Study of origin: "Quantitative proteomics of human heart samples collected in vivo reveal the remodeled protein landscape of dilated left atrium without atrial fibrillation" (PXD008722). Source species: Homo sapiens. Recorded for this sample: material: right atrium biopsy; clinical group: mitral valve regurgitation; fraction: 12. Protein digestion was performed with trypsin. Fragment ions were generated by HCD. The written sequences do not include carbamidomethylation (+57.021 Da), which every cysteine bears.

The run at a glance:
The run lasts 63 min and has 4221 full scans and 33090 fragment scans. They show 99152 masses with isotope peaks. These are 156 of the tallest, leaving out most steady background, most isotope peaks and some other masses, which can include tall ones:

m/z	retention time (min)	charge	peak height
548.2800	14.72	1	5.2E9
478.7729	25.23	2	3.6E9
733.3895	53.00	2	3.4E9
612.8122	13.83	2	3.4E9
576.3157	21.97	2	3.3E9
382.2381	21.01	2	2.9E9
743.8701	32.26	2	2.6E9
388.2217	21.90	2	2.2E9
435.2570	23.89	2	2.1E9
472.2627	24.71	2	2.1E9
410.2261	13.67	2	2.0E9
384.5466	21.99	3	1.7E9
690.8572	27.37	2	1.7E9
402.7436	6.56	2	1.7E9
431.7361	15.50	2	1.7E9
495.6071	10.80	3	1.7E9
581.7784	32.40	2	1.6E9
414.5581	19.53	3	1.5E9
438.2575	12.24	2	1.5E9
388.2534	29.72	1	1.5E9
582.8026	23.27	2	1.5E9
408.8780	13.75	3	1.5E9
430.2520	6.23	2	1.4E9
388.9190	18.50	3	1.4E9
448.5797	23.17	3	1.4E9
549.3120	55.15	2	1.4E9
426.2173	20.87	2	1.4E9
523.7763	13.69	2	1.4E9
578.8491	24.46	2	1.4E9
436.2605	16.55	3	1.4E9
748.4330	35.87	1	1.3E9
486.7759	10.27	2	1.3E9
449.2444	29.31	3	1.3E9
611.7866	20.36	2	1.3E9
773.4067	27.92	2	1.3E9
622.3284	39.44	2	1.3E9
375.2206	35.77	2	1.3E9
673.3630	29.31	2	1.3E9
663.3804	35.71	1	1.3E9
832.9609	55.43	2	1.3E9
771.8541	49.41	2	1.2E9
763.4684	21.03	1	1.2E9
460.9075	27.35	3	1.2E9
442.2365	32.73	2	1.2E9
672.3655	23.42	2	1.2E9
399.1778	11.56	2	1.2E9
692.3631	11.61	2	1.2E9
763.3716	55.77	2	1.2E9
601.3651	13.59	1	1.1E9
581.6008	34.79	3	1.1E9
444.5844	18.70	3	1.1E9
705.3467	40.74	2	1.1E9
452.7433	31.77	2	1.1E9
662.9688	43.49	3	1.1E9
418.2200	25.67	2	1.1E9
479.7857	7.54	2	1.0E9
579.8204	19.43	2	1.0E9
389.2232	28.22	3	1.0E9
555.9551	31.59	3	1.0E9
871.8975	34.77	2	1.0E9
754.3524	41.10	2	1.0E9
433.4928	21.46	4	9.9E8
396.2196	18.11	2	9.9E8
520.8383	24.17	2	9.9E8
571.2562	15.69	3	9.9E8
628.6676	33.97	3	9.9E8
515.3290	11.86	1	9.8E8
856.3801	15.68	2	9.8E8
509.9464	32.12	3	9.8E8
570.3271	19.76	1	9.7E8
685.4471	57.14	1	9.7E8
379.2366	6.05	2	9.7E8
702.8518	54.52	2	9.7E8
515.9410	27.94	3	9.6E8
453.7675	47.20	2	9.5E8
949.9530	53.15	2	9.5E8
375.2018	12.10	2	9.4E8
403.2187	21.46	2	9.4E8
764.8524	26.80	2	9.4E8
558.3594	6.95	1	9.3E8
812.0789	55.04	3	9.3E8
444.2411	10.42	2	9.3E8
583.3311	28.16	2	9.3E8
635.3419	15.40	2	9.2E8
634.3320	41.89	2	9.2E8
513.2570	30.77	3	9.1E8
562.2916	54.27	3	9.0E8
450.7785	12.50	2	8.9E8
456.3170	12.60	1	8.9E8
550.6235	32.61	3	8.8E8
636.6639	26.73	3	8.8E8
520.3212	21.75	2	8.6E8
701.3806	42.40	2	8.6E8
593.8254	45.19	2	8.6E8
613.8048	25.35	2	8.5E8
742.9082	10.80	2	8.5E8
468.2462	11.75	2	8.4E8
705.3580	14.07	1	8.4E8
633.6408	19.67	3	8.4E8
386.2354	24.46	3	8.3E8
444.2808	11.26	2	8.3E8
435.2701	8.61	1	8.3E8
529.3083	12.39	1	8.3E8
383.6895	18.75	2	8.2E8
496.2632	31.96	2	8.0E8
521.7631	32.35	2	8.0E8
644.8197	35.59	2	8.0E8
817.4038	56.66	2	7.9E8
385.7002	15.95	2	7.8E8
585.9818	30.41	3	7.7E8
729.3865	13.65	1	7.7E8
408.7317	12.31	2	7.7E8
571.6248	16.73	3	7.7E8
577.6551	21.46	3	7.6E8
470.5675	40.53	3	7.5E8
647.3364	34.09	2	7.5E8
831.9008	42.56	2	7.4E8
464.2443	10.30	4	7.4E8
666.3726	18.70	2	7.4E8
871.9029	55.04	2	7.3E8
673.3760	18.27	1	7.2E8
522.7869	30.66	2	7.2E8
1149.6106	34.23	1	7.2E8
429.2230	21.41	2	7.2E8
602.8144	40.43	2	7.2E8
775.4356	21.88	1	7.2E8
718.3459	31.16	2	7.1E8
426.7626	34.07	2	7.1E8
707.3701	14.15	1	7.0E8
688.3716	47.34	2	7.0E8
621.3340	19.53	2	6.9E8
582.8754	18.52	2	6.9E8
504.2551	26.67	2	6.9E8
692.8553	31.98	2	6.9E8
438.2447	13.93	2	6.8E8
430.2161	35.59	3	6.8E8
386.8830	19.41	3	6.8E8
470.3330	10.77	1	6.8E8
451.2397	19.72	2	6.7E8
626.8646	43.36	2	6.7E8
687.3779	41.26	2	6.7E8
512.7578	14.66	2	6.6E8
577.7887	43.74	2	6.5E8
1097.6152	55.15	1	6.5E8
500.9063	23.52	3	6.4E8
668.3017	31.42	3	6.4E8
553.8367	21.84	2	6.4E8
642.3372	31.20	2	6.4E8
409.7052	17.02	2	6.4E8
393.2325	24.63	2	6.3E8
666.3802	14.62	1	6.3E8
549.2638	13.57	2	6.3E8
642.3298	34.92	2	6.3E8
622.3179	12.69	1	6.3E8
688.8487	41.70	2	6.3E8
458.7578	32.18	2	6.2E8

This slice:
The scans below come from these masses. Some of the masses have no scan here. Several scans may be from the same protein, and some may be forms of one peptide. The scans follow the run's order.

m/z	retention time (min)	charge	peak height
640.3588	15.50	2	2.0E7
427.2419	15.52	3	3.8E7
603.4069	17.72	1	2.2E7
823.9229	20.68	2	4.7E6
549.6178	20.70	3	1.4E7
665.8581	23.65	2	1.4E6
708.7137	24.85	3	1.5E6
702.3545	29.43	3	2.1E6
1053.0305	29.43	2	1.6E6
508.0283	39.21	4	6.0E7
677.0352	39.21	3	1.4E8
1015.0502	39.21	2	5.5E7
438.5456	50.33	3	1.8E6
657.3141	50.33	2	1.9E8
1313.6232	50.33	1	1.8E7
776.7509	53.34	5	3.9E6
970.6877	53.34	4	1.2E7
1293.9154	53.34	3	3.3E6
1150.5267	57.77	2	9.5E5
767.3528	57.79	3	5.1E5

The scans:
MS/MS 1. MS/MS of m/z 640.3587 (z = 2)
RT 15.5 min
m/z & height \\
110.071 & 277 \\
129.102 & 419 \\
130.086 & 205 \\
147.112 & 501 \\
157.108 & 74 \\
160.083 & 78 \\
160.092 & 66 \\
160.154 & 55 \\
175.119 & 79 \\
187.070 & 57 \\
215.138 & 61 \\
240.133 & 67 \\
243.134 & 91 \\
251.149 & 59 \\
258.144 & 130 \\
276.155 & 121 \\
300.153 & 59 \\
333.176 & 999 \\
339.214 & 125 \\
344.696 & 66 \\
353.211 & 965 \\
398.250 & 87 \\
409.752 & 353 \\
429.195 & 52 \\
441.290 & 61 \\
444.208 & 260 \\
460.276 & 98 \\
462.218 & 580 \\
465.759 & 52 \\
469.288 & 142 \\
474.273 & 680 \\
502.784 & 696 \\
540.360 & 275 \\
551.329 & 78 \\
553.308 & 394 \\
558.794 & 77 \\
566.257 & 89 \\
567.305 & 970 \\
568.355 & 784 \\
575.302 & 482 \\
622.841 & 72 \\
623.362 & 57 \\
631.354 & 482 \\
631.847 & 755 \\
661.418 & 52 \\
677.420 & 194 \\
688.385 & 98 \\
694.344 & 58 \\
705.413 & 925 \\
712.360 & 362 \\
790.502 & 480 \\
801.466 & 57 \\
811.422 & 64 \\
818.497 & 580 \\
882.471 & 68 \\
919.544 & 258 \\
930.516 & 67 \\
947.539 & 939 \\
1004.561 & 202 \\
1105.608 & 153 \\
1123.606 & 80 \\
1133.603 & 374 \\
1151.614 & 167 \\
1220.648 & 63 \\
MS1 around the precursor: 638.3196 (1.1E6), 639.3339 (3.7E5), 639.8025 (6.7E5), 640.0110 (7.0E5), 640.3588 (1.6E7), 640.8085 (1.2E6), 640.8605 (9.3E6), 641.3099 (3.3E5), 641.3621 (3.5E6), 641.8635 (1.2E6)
Interpretation: RLQAVHLEGEK (prob. 99%)
Ion assignments: {"y1": 147.11, "y2": 276.16, "y3": 333.18, "y4": 462.22, "y5": 575.30, "y6": 712.36, "y7": 811.42, "y8": 882.47, "y10": 1123.61, "b3": 398.25, "b4": 469.29, "b5": 568.36, "b6": 705.41, "b6^2": 353.21, "b7": 818.50, "b7^2": 409.75, "b8": 947.54, "b8^2": 474.27, "b9": 1004.56, "b9^2": 502.78, "b10": 1133.60, "b10^2": 567.31, "y1-18": 129.10, "y1-17": 130.09, "y2-18": 258.14, "y4-18": 444.21, "y6-18": 694.34, "y10-18^2": 553.31, "b5-17": 551.33, "b6-17": 688.39, "b6-17^2": 344.70, "b7-17": 801.47, "b8-17": 930.52, "b8-17^2": 465.76, "b10-17^2": 558.79, "a4": 441.29, "a5": 540.36, "a6": 677.42, "a7": 790.50, "a8": 919.54, "a10": 1105.61, "precursor-18^2": 631.35, "precursor-17^2": 631.85, "internal-EG": 187.07, "internal-LE-28": 215.14, "internal-LE": 243.13, "internal-HL": 251.15, "internal-LEG": 300.15, "internal-LEGE": 429.20, "imm. H": 110.07}

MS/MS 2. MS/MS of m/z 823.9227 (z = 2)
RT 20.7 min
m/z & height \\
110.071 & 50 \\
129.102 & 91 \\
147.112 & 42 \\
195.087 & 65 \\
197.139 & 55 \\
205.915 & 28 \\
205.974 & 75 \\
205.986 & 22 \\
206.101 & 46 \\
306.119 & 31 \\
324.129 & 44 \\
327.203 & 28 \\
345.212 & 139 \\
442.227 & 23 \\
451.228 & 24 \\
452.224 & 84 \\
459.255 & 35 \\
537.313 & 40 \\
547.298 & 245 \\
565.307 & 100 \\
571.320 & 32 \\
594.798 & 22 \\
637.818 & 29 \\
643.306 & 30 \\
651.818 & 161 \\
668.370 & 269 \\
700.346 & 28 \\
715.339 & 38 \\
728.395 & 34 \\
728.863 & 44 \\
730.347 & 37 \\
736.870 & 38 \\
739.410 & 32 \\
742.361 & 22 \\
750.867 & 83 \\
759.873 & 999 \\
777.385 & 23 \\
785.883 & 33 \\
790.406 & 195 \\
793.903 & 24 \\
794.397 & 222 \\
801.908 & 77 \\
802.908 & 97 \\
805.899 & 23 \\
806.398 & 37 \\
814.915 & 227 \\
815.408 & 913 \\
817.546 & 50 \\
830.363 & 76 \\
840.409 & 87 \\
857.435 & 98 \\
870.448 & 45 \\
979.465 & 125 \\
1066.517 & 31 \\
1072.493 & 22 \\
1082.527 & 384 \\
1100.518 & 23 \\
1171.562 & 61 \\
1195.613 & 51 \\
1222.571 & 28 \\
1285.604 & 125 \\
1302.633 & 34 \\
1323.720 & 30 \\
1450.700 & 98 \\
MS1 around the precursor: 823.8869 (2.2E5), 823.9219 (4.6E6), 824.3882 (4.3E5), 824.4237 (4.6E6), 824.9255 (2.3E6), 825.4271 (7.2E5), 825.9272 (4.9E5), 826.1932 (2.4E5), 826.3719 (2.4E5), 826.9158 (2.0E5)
Interpretation: HGEKIPDMAPPQQAK (prob. 99%)
Ion assignments: {"y1": 147.11, "y5": 571.32, "y6": 668.37, "y7": 739.41, "y8": 870.45, "y10": 1082.53, "y11": 1195.61, "b2": 195.09, "b3": 324.13, "b4": 452.22, "b5": 565.31, "b7": 777.39, "b9": 979.47, "b14^2": 750.87, "y1-18": 129.10, "b3-18": 306.12, "b5-18": 547.30, "a5": 537.31, "precursor-18^2": 814.92, "precursor-17^2": 815.41, "internal-PPQQ": 451.23, "imm. H": 110.07}

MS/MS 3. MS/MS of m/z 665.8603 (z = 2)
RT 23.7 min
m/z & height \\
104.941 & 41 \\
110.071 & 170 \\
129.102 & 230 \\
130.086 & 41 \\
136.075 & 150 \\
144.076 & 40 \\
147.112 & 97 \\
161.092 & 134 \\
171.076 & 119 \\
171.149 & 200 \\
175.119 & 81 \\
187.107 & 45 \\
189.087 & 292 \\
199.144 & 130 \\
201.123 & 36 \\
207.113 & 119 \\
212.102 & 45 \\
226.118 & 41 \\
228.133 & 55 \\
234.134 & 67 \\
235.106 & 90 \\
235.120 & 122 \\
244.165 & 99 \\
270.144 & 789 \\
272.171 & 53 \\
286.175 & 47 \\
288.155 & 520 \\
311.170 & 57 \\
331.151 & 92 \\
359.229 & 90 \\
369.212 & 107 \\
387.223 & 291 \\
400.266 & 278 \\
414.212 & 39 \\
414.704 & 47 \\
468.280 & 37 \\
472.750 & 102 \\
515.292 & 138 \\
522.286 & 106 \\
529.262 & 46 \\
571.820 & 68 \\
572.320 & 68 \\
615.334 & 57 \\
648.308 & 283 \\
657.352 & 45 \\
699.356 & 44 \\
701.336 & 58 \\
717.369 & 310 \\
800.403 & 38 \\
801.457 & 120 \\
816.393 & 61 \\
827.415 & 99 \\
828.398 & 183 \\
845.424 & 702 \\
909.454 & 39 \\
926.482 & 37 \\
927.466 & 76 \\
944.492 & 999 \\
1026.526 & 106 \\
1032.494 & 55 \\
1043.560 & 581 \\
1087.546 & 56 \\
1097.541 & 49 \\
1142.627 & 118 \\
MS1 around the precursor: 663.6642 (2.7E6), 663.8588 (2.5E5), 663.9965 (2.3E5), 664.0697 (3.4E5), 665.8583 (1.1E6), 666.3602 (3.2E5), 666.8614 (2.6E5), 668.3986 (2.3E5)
Interpretation: TSVVVQW[+15.9949]DRPK (prob. 90%)
Ion assignments: {"y1": 147.11, "y2": 244.17, "y3": 400.27, "y4": 515.29, "y5": 717.37, "y6": 845.42, "y7": 944.49, "y7^2": 472.75, "y8": 1043.56, "y8^2": 522.29, "y9": 1142.63, "y9^2": 571.82, "y10^2": 615.33, "b2": 189.09, "b3": 288.16, "b4": 387.22, "b9": 1087.55, "y1-18": 129.10, "y1-17": 130.09, "y5-18": 699.36, "y6-18": 827.42, "y6-17": 828.40, "y6-18^2": 414.21, "y6-17^2": 414.70, "y7-18": 926.48, "y7-17": 927.47, "y8-17": 1026.53, "b2-18": 171.08, "b3-18": 270.14, "b4-18": 369.21, "b5-18": 468.28, "a2": 161.09, "a4": 359.23, "internal-VV-28": 171.15, "internal-SV": 187.11, "internal-VV": 199.14, "internal-VQ": 228.13, "internal-SVV": 286.18, "y9^2 M+1": 572.32}

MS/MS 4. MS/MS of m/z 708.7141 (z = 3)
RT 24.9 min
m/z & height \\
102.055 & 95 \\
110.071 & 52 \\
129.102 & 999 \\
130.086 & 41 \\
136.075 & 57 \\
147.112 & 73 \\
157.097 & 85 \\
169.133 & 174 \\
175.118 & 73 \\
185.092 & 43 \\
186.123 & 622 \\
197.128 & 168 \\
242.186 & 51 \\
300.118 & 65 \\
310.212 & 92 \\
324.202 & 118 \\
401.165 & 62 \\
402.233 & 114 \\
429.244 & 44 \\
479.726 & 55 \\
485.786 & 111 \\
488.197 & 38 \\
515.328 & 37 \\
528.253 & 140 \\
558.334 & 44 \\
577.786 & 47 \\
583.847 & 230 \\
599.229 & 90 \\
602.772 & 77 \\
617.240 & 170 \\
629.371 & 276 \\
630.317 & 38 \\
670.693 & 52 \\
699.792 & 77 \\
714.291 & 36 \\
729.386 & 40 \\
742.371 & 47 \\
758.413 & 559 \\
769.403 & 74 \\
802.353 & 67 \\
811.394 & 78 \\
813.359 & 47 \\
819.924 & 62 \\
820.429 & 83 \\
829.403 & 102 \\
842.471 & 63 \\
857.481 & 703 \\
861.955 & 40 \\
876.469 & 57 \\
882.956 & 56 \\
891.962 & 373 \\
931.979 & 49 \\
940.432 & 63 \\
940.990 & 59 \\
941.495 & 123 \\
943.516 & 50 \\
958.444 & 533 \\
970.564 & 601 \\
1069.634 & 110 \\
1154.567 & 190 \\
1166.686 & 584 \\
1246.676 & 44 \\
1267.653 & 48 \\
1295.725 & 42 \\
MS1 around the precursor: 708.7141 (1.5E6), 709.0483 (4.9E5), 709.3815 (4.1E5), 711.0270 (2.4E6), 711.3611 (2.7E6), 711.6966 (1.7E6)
Interpretation: GVGKPSDTSEPVLVEARPGTK (prob. 99%)
Ion assignments: {"y1": 147.11, "y4": 402.23, "y5": 558.33, "y6": 629.37, "y7": 758.41, "y8": 857.48, "y8^2": 429.24, "y9": 970.56, "y9^2": 485.79, "y10": 1069.63, "y11": 1166.69, "y11^2": 583.85, "y12": 1295.73, "y17^2": 891.96, "b2": 157.10, "b8": 742.37, "b9": 829.40, "b10": 958.44, "b10^2": 479.73, "b11^2": 528.25, "b12": 1154.57, "b12^2": 577.79, "b13": 1267.65, "b17^2": 861.96, "y1-17": 130.09, "y17-18^2": 882.96, "b4-18": 324.20, "b9-18": 811.39, "b10-18": 940.43, "a2": 129.10, "a3": 186.12, "internal-PV-28": 169.13, "internal-PS": 185.09, "internal-PV": 197.13, "internal-PSD": 300.12, "internal-PVL": 310.21, "internal-PSDT": 401.17, "internal-PSDTS": 488.20, "internal-PSDTSE": 617.24, "imm. E": 102.06}

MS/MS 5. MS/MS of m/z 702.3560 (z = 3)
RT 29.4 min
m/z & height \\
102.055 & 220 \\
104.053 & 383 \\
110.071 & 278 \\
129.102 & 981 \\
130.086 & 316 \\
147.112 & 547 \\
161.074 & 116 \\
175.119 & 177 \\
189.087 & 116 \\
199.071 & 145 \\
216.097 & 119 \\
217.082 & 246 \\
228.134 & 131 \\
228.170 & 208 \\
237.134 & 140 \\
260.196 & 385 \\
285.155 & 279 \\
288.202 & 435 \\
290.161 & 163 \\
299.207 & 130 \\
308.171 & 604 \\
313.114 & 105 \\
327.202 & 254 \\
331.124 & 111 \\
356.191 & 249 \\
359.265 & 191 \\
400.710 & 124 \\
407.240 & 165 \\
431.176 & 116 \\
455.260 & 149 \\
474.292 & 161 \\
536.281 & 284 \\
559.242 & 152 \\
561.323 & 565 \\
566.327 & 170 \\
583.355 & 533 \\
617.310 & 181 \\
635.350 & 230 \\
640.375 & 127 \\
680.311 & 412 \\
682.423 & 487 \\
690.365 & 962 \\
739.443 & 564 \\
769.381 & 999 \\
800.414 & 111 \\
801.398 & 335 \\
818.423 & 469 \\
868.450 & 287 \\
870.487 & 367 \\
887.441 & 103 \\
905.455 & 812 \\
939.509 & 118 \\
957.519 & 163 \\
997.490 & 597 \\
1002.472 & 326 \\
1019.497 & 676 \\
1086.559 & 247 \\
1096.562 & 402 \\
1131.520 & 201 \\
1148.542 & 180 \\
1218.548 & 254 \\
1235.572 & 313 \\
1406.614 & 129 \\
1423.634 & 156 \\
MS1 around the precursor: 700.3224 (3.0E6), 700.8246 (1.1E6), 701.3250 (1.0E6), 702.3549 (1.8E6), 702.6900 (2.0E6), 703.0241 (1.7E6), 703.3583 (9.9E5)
Interpretation: VKAVNAVGMSENSQESDVIK (prob. 99%)
Ion assignments: {"y1": 147.11, "y2": 260.20, "y3": 359.27, "y4": 474.29, "y5": 561.32, "y6": 690.37, "y7": 818.42, "y8": 905.46, "y9": 1019.50, "y10": 1148.54, "y11": 1235.57, "y13": 1423.63, "b2": 228.17, "b3": 299.21, "b6": 583.36, "b7": 682.42, "b8": 739.44, "b9": 870.49, "b10": 957.52, "b11": 1086.56, "y1-18": 129.10, "y1-17": 130.09, "y7-18": 800.41, "y7-17": 801.40, "y7-18^2": 400.71, "y8-18": 887.44, "y9-17": 1002.47, "y10-17": 1131.52, "y11-17": 1218.55, "y13-17": 1406.61, "b6-17": 566.33, "b10-18": 939.51, "internal-SE-28": 189.09, "internal-SE-18": 199.07, "internal-SQ": 216.10, "internal-SE": 217.08, "internal-AVG": 228.13, "internal-AVN": 285.16, "internal-SEN-18": 313.11, "internal-SEN": 331.12, "internal-AVNA": 356.19, "internal-ESDV": 431.18, "imm. E": 102.06, "imm. M": 104.05}
Likely interfering peptide: GIHVEVPPAEAER [z=2] - y1 175.12, b3 308.17, b4 407.24, b5 536.28, b6 635.35, y7 769.38, y8 868.45, y9 997.49, y10 1096.56

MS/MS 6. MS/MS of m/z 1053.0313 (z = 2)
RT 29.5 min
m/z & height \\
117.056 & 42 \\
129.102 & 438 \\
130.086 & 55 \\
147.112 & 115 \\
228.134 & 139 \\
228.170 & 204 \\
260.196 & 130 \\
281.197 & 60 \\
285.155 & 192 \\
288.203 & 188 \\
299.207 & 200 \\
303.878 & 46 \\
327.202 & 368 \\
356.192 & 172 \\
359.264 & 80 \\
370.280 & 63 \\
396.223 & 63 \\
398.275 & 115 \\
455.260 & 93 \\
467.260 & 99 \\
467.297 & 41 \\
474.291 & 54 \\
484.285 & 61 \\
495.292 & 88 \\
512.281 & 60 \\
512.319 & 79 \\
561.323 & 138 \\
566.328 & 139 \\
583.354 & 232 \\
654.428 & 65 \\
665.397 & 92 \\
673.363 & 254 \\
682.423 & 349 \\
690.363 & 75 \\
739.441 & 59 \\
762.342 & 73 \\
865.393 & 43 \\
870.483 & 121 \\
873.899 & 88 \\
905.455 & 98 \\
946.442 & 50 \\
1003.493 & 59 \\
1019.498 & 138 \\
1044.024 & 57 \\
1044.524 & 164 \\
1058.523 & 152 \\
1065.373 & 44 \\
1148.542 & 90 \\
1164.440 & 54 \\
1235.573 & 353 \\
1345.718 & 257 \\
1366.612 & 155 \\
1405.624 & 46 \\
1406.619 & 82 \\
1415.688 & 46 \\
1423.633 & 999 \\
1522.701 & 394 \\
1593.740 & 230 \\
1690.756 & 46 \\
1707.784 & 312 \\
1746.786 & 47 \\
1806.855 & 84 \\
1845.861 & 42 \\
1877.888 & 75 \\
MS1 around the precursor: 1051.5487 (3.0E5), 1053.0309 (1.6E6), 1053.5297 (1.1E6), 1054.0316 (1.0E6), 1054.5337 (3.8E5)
Same neutral mass as scan 5, in a different charge state and at about the same time. The peaks in common include scan 5's y4, y5, y6, y8, y9, y10, y11 and y13.
Interpretation: VKAVNAVGMSENSQESDVIK (prob. 99%)
Ion assignments: {"y1": 147.11, "y2": 260.20, "y3": 359.26, "y4": 474.29, "y5": 561.32, "y6": 690.36, "y8": 905.46, "y9": 1019.50, "y10": 1148.54, "y11": 1235.57, "y12": 1366.61, "y13": 1423.63, "y14": 1522.70, "y15": 1593.74, "y16": 1707.78, "y17": 1806.86, "y18": 1877.89, "y19^2": 1003.49, "b2": 228.17, "b3": 299.21, "b4": 398.28, "b5": 512.32, "b6": 583.35, "b7": 682.42, "b8": 739.44, "b9": 870.48, "b14": 1415.69, "b17": 1746.79, "b17^2": 873.90, "b18": 1845.86, "y1-18": 129.10, "y1-17": 130.09, "y13-18": 1405.62, "y13-17": 1406.62, "y16-17": 1690.76, "b3-18": 281.20, "b5-17": 495.29, "b6-17": 566.33, "b7-17": 665.40, "b17-17^2": 865.39, "a4": 370.28, "a7": 654.43, "precursor-18^2": 1044.02, "precursor-17^2": 1044.52, "internal-AVG": 228.13, "internal-AVN": 285.16, "internal-AVNA": 356.19}

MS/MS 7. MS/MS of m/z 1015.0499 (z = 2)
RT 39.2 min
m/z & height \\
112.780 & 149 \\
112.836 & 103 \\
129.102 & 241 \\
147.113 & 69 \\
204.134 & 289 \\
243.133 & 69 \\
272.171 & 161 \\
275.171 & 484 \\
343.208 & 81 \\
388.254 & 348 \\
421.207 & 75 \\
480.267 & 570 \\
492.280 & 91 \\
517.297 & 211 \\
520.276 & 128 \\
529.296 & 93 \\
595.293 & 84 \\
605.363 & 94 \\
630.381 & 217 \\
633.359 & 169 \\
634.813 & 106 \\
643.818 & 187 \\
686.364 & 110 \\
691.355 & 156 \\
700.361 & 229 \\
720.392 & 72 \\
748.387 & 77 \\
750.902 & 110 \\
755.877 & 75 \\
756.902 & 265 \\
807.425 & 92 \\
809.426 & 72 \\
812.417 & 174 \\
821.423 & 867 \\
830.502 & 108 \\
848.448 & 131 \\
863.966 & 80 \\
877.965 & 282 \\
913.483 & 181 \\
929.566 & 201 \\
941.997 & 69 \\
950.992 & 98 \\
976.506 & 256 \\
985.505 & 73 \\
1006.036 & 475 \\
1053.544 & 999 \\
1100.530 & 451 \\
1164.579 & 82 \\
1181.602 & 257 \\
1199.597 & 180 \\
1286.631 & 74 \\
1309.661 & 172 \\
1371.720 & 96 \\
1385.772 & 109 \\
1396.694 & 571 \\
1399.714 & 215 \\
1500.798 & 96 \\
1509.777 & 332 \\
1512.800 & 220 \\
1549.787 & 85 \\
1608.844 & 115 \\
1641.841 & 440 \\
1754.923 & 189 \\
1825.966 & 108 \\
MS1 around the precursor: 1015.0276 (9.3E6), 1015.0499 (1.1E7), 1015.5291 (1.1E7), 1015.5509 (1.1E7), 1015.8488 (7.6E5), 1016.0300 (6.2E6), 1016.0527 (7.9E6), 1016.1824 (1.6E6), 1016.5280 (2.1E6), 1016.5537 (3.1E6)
Interpretation: ATLKDDRGQDVSILEIAGK (prob. 99%)
Ion assignments: {"y1": 147.11, "y2": 204.13, "y3": 275.17, "y4": 388.25, "y5": 517.30, "y6": 630.38, "y8": 830.50, "y9": 929.57, "y13": 1385.77, "y14": 1500.80, "y14^2": 750.90, "b5": 529.30, "b9": 985.51, "b10": 1100.53, "b11": 1199.60, "b12": 1286.63, "b12^2": 643.82, "b13": 1399.71, "b13^2": 700.36, "b14": 1512.80, "b14^2": 756.90, "b15": 1641.84, "b15^2": 821.42, "b16": 1754.92, "b16^2": 877.97, "b17": 1825.97, "b17^2": 913.48, "b18^2": 942.00, "y1-18": 129.10, "b12-18^2": 634.81, "b13-18^2": 691.36, "b14-17^2": 748.39, "b15-18^2": 812.42, "a13": 1371.72, "precursor-18^2": 1006.04, "internal-LE": 243.13}
Likely interfering peptide: KYEVLSQQPFTLDHAPR [z=2] - y2 272.17, y3 343.21, b3 421.21, y4 480.27, b4 520.28, y5 595.29, b5 633.36, b6 720.39, y7 809.43, b7 848.45, b8 976.51, y9 1053.54, y10 1181.60, y11 1309.66, y12 1396.69, y13 1509.78, b13 1549.79, y14 1608.84

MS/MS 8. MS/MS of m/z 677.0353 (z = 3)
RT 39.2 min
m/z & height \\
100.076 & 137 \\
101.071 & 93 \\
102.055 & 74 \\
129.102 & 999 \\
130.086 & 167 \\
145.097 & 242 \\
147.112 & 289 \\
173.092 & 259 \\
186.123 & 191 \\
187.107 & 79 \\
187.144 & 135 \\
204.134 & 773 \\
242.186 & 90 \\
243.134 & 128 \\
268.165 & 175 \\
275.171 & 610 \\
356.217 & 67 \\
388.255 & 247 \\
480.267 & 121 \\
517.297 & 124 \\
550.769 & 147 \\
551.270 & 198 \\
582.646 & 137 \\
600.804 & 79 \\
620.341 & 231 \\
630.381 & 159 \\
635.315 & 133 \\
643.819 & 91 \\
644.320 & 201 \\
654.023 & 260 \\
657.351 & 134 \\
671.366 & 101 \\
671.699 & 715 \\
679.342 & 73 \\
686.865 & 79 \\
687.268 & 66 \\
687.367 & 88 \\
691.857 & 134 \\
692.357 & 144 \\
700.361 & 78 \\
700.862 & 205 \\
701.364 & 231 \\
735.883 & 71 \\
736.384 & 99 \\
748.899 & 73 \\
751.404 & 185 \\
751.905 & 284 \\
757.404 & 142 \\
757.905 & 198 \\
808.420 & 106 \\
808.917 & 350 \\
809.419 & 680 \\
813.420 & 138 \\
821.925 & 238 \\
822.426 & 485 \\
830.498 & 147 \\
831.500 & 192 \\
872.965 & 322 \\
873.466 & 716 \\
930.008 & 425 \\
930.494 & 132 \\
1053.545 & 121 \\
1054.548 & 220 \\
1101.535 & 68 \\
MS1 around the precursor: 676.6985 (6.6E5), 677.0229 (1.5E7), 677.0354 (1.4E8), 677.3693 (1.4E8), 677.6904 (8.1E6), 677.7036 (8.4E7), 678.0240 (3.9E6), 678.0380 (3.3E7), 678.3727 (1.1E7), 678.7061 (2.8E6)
Same neutral mass as scan 7, in a different charge state and at about the same time. Shared peaks include that scan's b13^2, y1, y2, y3, y4, y5, y6 and y8.
Interpretation: ATLKDDRGQDVSILEIAGK (prob. 99%)
Ion assignments: {"y1": 147.11, "y2": 204.13, "y3": 275.17, "y4": 388.26, "y5": 517.30, "y6": 630.38, "y8": 830.50, "y15^2": 808.42, "b2": 173.09, "b6": 644.32, "b10^2": 550.77, "b12^2": 643.82, "b13^2": 700.36, "y1-18": 129.10, "y1-17": 130.09, "y2-18": 186.12, "y2-17": 187.11, "b3-18": 268.17, "a2": 145.10, "internal-ILE": 356.22, "imm. Q": 101.07, "imm. E": 102.06, "b10^2 M+1": 551.27}

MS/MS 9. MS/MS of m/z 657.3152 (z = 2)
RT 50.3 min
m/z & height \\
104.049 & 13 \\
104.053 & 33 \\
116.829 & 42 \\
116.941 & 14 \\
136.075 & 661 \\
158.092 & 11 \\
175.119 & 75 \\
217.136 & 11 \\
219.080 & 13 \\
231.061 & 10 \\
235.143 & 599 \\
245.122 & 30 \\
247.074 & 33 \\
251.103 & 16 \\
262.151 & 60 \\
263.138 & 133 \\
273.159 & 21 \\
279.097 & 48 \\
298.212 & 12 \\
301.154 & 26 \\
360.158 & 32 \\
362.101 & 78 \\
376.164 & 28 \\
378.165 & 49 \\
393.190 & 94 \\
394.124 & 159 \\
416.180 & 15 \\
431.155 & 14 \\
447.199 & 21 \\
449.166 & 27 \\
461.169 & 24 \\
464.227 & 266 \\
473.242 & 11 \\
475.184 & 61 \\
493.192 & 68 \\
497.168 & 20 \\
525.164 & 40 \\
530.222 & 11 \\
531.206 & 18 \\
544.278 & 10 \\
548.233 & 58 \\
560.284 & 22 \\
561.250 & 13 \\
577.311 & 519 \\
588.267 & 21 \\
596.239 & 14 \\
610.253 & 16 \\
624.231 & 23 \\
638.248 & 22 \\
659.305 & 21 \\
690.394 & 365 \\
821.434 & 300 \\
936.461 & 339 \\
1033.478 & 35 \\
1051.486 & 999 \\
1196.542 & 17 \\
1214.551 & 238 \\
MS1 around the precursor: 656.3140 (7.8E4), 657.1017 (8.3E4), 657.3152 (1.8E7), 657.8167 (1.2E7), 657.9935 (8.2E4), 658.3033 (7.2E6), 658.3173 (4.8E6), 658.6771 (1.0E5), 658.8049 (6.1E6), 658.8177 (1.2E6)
Interpretation: VYDDMILAMSR (prob. 99%)
Ion assignments: {"y1": 175.12, "y2": 262.15, "y3": 393.19, "y4": 464.23, "y5": 577.31, "y6": 690.39, "y7": 821.43, "y8": 936.46, "y9": 1051.49, "y10": 1214.55, "b2": 263.14, "b3": 378.17, "b4": 493.19, "b5": 624.23, "y1-17": 158.09, "y2-17": 245.12, "y3-17": 376.16, "y4-17": 447.20, "y5-17": 560.28, "y9-18": 1033.48, "y10-18": 1196.54, "b3-18": 360.16, "b4-18": 475.18, "a2": 235.14, "a5": 596.24, "internal-MS": 219.08, "internal-DD": 231.06, "internal-DM": 247.07, "internal-YD-28": 251.10, "internal-YD": 279.10, "internal-ILA": 298.21, "internal-DDM": 362.10, "internal-YDD": 394.12, "internal-DMIL": 473.24, "internal-YDDM": 525.16, "imm. M": 104.05, "imm. Y": 136.08}

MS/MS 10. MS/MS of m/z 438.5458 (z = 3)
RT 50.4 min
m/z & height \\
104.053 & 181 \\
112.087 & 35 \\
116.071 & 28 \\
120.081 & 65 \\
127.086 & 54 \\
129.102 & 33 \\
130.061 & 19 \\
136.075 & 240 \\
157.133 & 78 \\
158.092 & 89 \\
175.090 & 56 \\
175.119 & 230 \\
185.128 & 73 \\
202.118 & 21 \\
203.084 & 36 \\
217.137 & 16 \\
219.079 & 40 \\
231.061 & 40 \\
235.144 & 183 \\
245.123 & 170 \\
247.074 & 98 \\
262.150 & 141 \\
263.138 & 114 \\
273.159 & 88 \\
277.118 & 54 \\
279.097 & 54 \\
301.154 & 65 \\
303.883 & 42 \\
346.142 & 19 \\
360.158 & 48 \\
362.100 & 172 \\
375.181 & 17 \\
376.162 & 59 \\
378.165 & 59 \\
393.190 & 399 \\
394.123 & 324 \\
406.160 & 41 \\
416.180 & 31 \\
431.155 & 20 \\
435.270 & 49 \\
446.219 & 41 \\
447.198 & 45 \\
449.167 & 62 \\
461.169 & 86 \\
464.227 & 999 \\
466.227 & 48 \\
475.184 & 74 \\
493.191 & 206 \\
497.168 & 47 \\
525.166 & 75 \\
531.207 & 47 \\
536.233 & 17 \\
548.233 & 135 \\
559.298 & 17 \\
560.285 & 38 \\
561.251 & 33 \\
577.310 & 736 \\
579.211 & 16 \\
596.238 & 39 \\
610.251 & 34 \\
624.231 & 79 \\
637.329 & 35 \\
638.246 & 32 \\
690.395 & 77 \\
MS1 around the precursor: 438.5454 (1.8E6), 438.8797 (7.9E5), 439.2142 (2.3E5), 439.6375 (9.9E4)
The same neutral mass as scan 9, at another charge and at about the same time. Recurring here: scan 9's b4, b5, y1, y2, y3, y4, y5 and y6.
Interpretation: VYDDMILAMSR (prob. 99%)
Ion assignments: {"y1": 175.12, "y2": 262.15, "y3": 393.19, "y4": 464.23, "y5": 577.31, "y6": 690.40, "b2": 263.14, "b3": 378.17, "b4": 493.19, "b5": 624.23, "y1-17": 158.09, "y2-17": 245.12, "y3-18": 375.18, "y3-17": 376.16, "y4-18": 446.22, "y4-17": 447.20, "y5-18": 559.30, "y5-17": 560.29, "b3-18": 360.16, "b4-18": 475.18, "a2": 235.14, "a5": 596.24, "internal-LA-28": 157.13, "internal-AM-28": 175.09, "internal-LA": 185.13, "internal-AM": 203.08, "internal-MS": 219.08, "internal-DD": 231.06, "internal-DM": 247.07, "internal-YD": 279.10, "internal-DDM": 362.10, "internal-YDD": 394.12, "internal-YDDM": 525.17, "imm. M": 104.05, "imm. R-17": 112.09, "imm. Y": 136.08}

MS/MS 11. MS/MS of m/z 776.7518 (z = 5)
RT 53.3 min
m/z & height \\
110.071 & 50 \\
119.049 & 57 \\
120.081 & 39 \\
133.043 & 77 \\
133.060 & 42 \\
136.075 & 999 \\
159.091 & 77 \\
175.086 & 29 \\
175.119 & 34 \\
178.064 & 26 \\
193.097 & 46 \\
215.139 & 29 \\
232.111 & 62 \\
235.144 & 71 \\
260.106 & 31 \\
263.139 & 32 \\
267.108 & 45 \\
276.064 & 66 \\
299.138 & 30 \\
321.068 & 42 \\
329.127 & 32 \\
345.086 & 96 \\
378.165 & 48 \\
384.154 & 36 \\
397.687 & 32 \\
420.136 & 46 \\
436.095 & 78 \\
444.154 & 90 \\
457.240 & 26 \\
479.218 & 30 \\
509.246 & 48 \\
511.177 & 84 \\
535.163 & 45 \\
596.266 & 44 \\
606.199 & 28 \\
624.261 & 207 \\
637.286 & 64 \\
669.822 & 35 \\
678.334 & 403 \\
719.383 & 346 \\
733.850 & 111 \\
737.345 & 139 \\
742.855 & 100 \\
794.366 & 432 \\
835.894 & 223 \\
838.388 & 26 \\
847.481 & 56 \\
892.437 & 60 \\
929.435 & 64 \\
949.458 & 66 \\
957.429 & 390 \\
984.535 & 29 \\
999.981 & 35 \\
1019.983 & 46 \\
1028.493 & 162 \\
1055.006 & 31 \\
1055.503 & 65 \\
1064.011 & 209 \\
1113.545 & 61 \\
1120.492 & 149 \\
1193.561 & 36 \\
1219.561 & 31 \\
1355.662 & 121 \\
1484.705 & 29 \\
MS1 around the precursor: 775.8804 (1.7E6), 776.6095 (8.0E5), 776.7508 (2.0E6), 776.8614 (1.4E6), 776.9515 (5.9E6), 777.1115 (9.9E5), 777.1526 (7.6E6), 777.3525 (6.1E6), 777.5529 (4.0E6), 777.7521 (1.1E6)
Interpretation: HEEDLLGYYVDCCVAGTNLWEPCNHKPIGYNR (prob. 99%)
Ion assignments: {"y1": 175.12, "y4": 509.25, "y6": 719.38, "y7": 847.48, "y8": 984.54, "y11": 1355.66, "y11^2": 678.33, "y12": 1484.71, "y12^2": 742.86, "y13^2": 835.89, "y14^2": 892.44, "y15^2": 949.46, "y16^2": 999.98, "y17^2": 1028.49, "y18^2": 1064.01, "y19^2": 1113.55, "y20^2": 1193.56, "b2": 267.11, "b4": 511.18, "b5": 624.26, "b6": 737.35, "b7": 794.37, "b7^2": 397.69, "b8": 957.43, "b8^2": 479.22, "b9": 1120.49, "b10": 1219.56, "y11-17^2": 669.82, "y12-18^2": 733.85, "y17-17^2": 1019.98, "y18-18^2": 1055.01, "y18-17^2": 1055.50, "a5": 596.27, "a8": 929.44, "internal-CV-28": 232.11, "internal-YV-28": 235.14, "internal-CV": 260.11, "internal-YV": 263.14, "internal-DC": 276.06, "internal-CC": 321.07, "internal-YVD": 378.17, "internal-GYY": 384.15, "internal-CCV": 420.14, "internal-DCC": 436.10, "internal-VDCC": 535.16, "internal-PCNHK": 637.29, "imm. H": 110.07, "imm. C(cam)": 133.04, "imm. Y": 136.08, "imm. W": 159.09}

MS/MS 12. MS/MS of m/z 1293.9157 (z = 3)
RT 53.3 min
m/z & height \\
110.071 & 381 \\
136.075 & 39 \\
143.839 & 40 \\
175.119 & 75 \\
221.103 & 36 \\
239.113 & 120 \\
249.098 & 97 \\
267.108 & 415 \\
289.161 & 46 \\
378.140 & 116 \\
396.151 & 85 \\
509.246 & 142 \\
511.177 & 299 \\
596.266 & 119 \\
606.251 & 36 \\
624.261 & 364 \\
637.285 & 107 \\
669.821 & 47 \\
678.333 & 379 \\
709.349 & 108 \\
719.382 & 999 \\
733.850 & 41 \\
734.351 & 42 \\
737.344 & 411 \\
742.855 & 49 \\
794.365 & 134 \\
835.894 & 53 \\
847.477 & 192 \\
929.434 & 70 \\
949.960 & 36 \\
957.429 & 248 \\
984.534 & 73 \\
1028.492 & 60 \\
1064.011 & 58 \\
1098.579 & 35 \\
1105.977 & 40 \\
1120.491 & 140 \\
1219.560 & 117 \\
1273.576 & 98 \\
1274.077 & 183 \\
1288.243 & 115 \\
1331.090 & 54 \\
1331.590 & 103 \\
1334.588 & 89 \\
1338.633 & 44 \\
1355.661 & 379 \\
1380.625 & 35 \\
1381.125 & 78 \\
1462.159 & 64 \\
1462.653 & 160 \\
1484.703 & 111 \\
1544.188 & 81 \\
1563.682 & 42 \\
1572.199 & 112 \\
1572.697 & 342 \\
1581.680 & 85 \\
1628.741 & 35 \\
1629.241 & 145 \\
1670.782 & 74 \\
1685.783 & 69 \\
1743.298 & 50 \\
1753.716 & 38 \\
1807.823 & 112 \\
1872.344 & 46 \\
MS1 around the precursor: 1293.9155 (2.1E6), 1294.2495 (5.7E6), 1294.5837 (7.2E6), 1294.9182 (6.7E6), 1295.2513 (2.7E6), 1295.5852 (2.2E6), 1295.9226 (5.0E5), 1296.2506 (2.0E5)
Same neutral mass as scan 11, at another charge and at about the same time. Shared peaks include scan 11's y8, y11, y11^2, y12, y12^2, y13^2, y17^2 and y18^2.
Interpretation: HEEDLLGYYVDCCVAGTNLWEPCNHKPIGYNR (prob. 99%)
Ion assignments: {"y1": 175.12, "y2": 289.16, "y4": 509.25, "y6": 719.38, "y7": 847.48, "y8": 984.53, "y9": 1098.58, "y11": 1355.66, "y11^2": 678.33, "y12": 1484.70, "y12^2": 742.86, "y13": 1670.78, "y13^2": 835.89, "y17^2": 1028.49, "y18^2": 1064.01, "y21^2": 1273.58, "y22^2": 1331.09, "y23^2": 1380.63, "y24^2": 1462.16, "y26^2": 1572.20, "y27^2": 1628.74, "b2": 267.11, "b3": 396.15, "b4": 511.18, "b5": 624.26, "b6": 737.34, "b7": 794.37, "b8": 957.43, "b9": 1120.49, "b10": 1219.56, "b11": 1334.59, "b14": 1753.72, "y11-17": 1338.63, "y11-17^2": 669.82, "y12-18^2": 733.85, "y26-17^2": 1563.68, "b2-18": 249.10, "b3-18": 378.14, "b5-18": 606.25, "a2": 239.11, "a5": 596.27, "a6": 709.35, "a8": 929.43, "precursor-17^3": 1288.24, "internal-PCNHK": 637.29, "imm. H": 110.07, "imm. Y": 136.08, "y12-18^2 M+1": 734.35, "y21^2 M+1": 1274.08, "y22^2 M+1": 1331.59, "y23^2 M+1": 1381.13, "y24^2 M+1": 1462.65, "y26^2 M+1": 1572.70}

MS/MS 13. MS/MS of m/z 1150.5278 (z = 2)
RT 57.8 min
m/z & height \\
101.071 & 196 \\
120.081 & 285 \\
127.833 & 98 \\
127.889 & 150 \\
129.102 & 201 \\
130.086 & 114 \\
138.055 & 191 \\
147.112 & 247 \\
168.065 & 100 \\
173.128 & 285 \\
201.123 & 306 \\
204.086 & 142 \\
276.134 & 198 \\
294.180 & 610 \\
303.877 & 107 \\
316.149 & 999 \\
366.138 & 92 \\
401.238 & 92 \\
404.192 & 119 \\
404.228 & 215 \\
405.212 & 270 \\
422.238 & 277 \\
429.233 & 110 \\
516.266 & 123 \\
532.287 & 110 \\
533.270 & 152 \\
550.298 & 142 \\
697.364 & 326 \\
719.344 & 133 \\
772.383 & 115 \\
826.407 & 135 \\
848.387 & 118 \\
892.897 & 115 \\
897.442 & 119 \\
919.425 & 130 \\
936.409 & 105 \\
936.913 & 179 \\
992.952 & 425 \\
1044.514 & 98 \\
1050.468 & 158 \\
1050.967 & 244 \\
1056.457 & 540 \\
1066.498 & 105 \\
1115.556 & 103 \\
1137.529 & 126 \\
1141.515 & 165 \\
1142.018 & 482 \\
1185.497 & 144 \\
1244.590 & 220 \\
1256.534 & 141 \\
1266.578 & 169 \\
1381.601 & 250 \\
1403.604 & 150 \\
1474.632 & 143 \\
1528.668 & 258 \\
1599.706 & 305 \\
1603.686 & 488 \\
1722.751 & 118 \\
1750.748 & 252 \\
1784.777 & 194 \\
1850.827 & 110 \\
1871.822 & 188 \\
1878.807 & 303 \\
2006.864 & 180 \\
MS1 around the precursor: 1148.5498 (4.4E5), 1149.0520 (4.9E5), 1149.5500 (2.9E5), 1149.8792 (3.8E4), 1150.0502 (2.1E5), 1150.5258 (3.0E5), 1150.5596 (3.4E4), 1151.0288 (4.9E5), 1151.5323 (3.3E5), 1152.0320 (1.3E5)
Interpretation: SLDLSGQAFDEAFAEFQQFK plus a sodium ion in place of a proton (+21.982 Da), site not determined (prob. 90%)
Ion assignments: {"y1": 147.11, "y2": 294.18, "y3": 422.24, "y4": 550.30, "y5": 697.36, "y6": 826.41, "y7": 897.44, "y8": 1044.51, "y9": 1115.56, "y10": 1244.59, "y11": 1381.60, "y12": 1528.67, "y13": 1599.71, "y15": 1784.78, "y15^2": 892.90, "y16": 1871.82, "y16^2": 936.41, "y17^2": 992.95, "y18^2": 1050.47, "b2": 201.12, "b3": 316.15, "b4": 429.23, "b5": 516.27, "b8": 772.38, "b10": 1056.46, "b11": 1185.50, "b12": 1256.53, "b13": 1403.60, "b14": 1474.63, "b15": 1603.69, "b16": 1750.75, "b17": 1878.81, "b18": 2006.86, "y1-18": 129.10, "y1-17": 130.09, "y3-18": 404.23, "y3-17": 405.21, "y4-18": 532.29, "y4-17": 533.27, "a2": 173.13, "a4": 401.24, "a16": 1722.75, "precursor-18^2": 1141.52, "precursor-17^2": 1142.02, "internal-FQ": 276.13, "internal-FQQ": 404.19, "imm. Q": 101.07, "imm. F": 120.08, "y16^2 M+1": 936.91, "y18^2 M+1": 1050.97}

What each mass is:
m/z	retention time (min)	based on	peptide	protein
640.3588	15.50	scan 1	RLQAVHLEGEK	MYOM2
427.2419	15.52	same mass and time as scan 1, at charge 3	RLQAVHLEGEK	MYOM2
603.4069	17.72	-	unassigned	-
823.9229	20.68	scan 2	HGEKIPDMAPPQQAK	MYOM2
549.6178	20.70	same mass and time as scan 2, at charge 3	HGEKIPDMAPPQQAK	MYOM2
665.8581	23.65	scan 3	TSVVVQW[+15.9949]DRPK	MYOM2
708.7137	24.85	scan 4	GVGKPSDTSEPVLVEARPGTK	MYOM2
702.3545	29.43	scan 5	VKAVNAVGMSENSQESDVIK	MYOM2
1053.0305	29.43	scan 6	VKAVNAVGMSENSQESDVIK	MYOM2
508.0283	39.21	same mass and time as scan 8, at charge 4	ATLKDDRGQDVSILEIAGK	MYOM2
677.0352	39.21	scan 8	ATLKDDRGQDVSILEIAGK	MYOM2
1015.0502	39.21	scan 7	ATLKDDRGQDVSILEIAGK	MYOM2
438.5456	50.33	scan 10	VYDDMILAMSR	MYOM2
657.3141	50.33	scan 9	VYDDMILAMSR	MYOM2
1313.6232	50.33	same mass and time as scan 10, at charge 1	VYDDMILAMSR	MYOM2
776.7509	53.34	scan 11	HEEDLLGYYVDCCVAGTNLWEPCNHKPIGYNR	MYOM2
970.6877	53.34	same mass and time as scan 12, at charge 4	HEEDLLGYYVDCCVAGTNLWEPCNHKPIGYNR	MYOM2
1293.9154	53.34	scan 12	HEEDLLGYYVDCCVAGTNLWEPCNHKPIGYNR	MYOM2
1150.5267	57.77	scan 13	SLDLSGQAFDEAFAEFQQFK with a sodium ion in place of a proton (+21.982 Da); the site is not settled	MYOM2
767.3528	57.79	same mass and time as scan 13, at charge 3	SLDLSGQAFDEAFAEFQQFK plus a sodium ion in place of a proton (+21.982 Da), site not determined	MYOM2

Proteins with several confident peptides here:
- Scans 1, 2, 3, 4, 5, 6, 7, 8, 9, 10, 11, 12 and 13: 9 peptides of Myomesin-2 (MYOM2, P54296). These scans cover residues 485-495, 626-668, 684-703, 894-914, 1200-1229, 1315-1334 and 1438-1452 of its 1465 residues.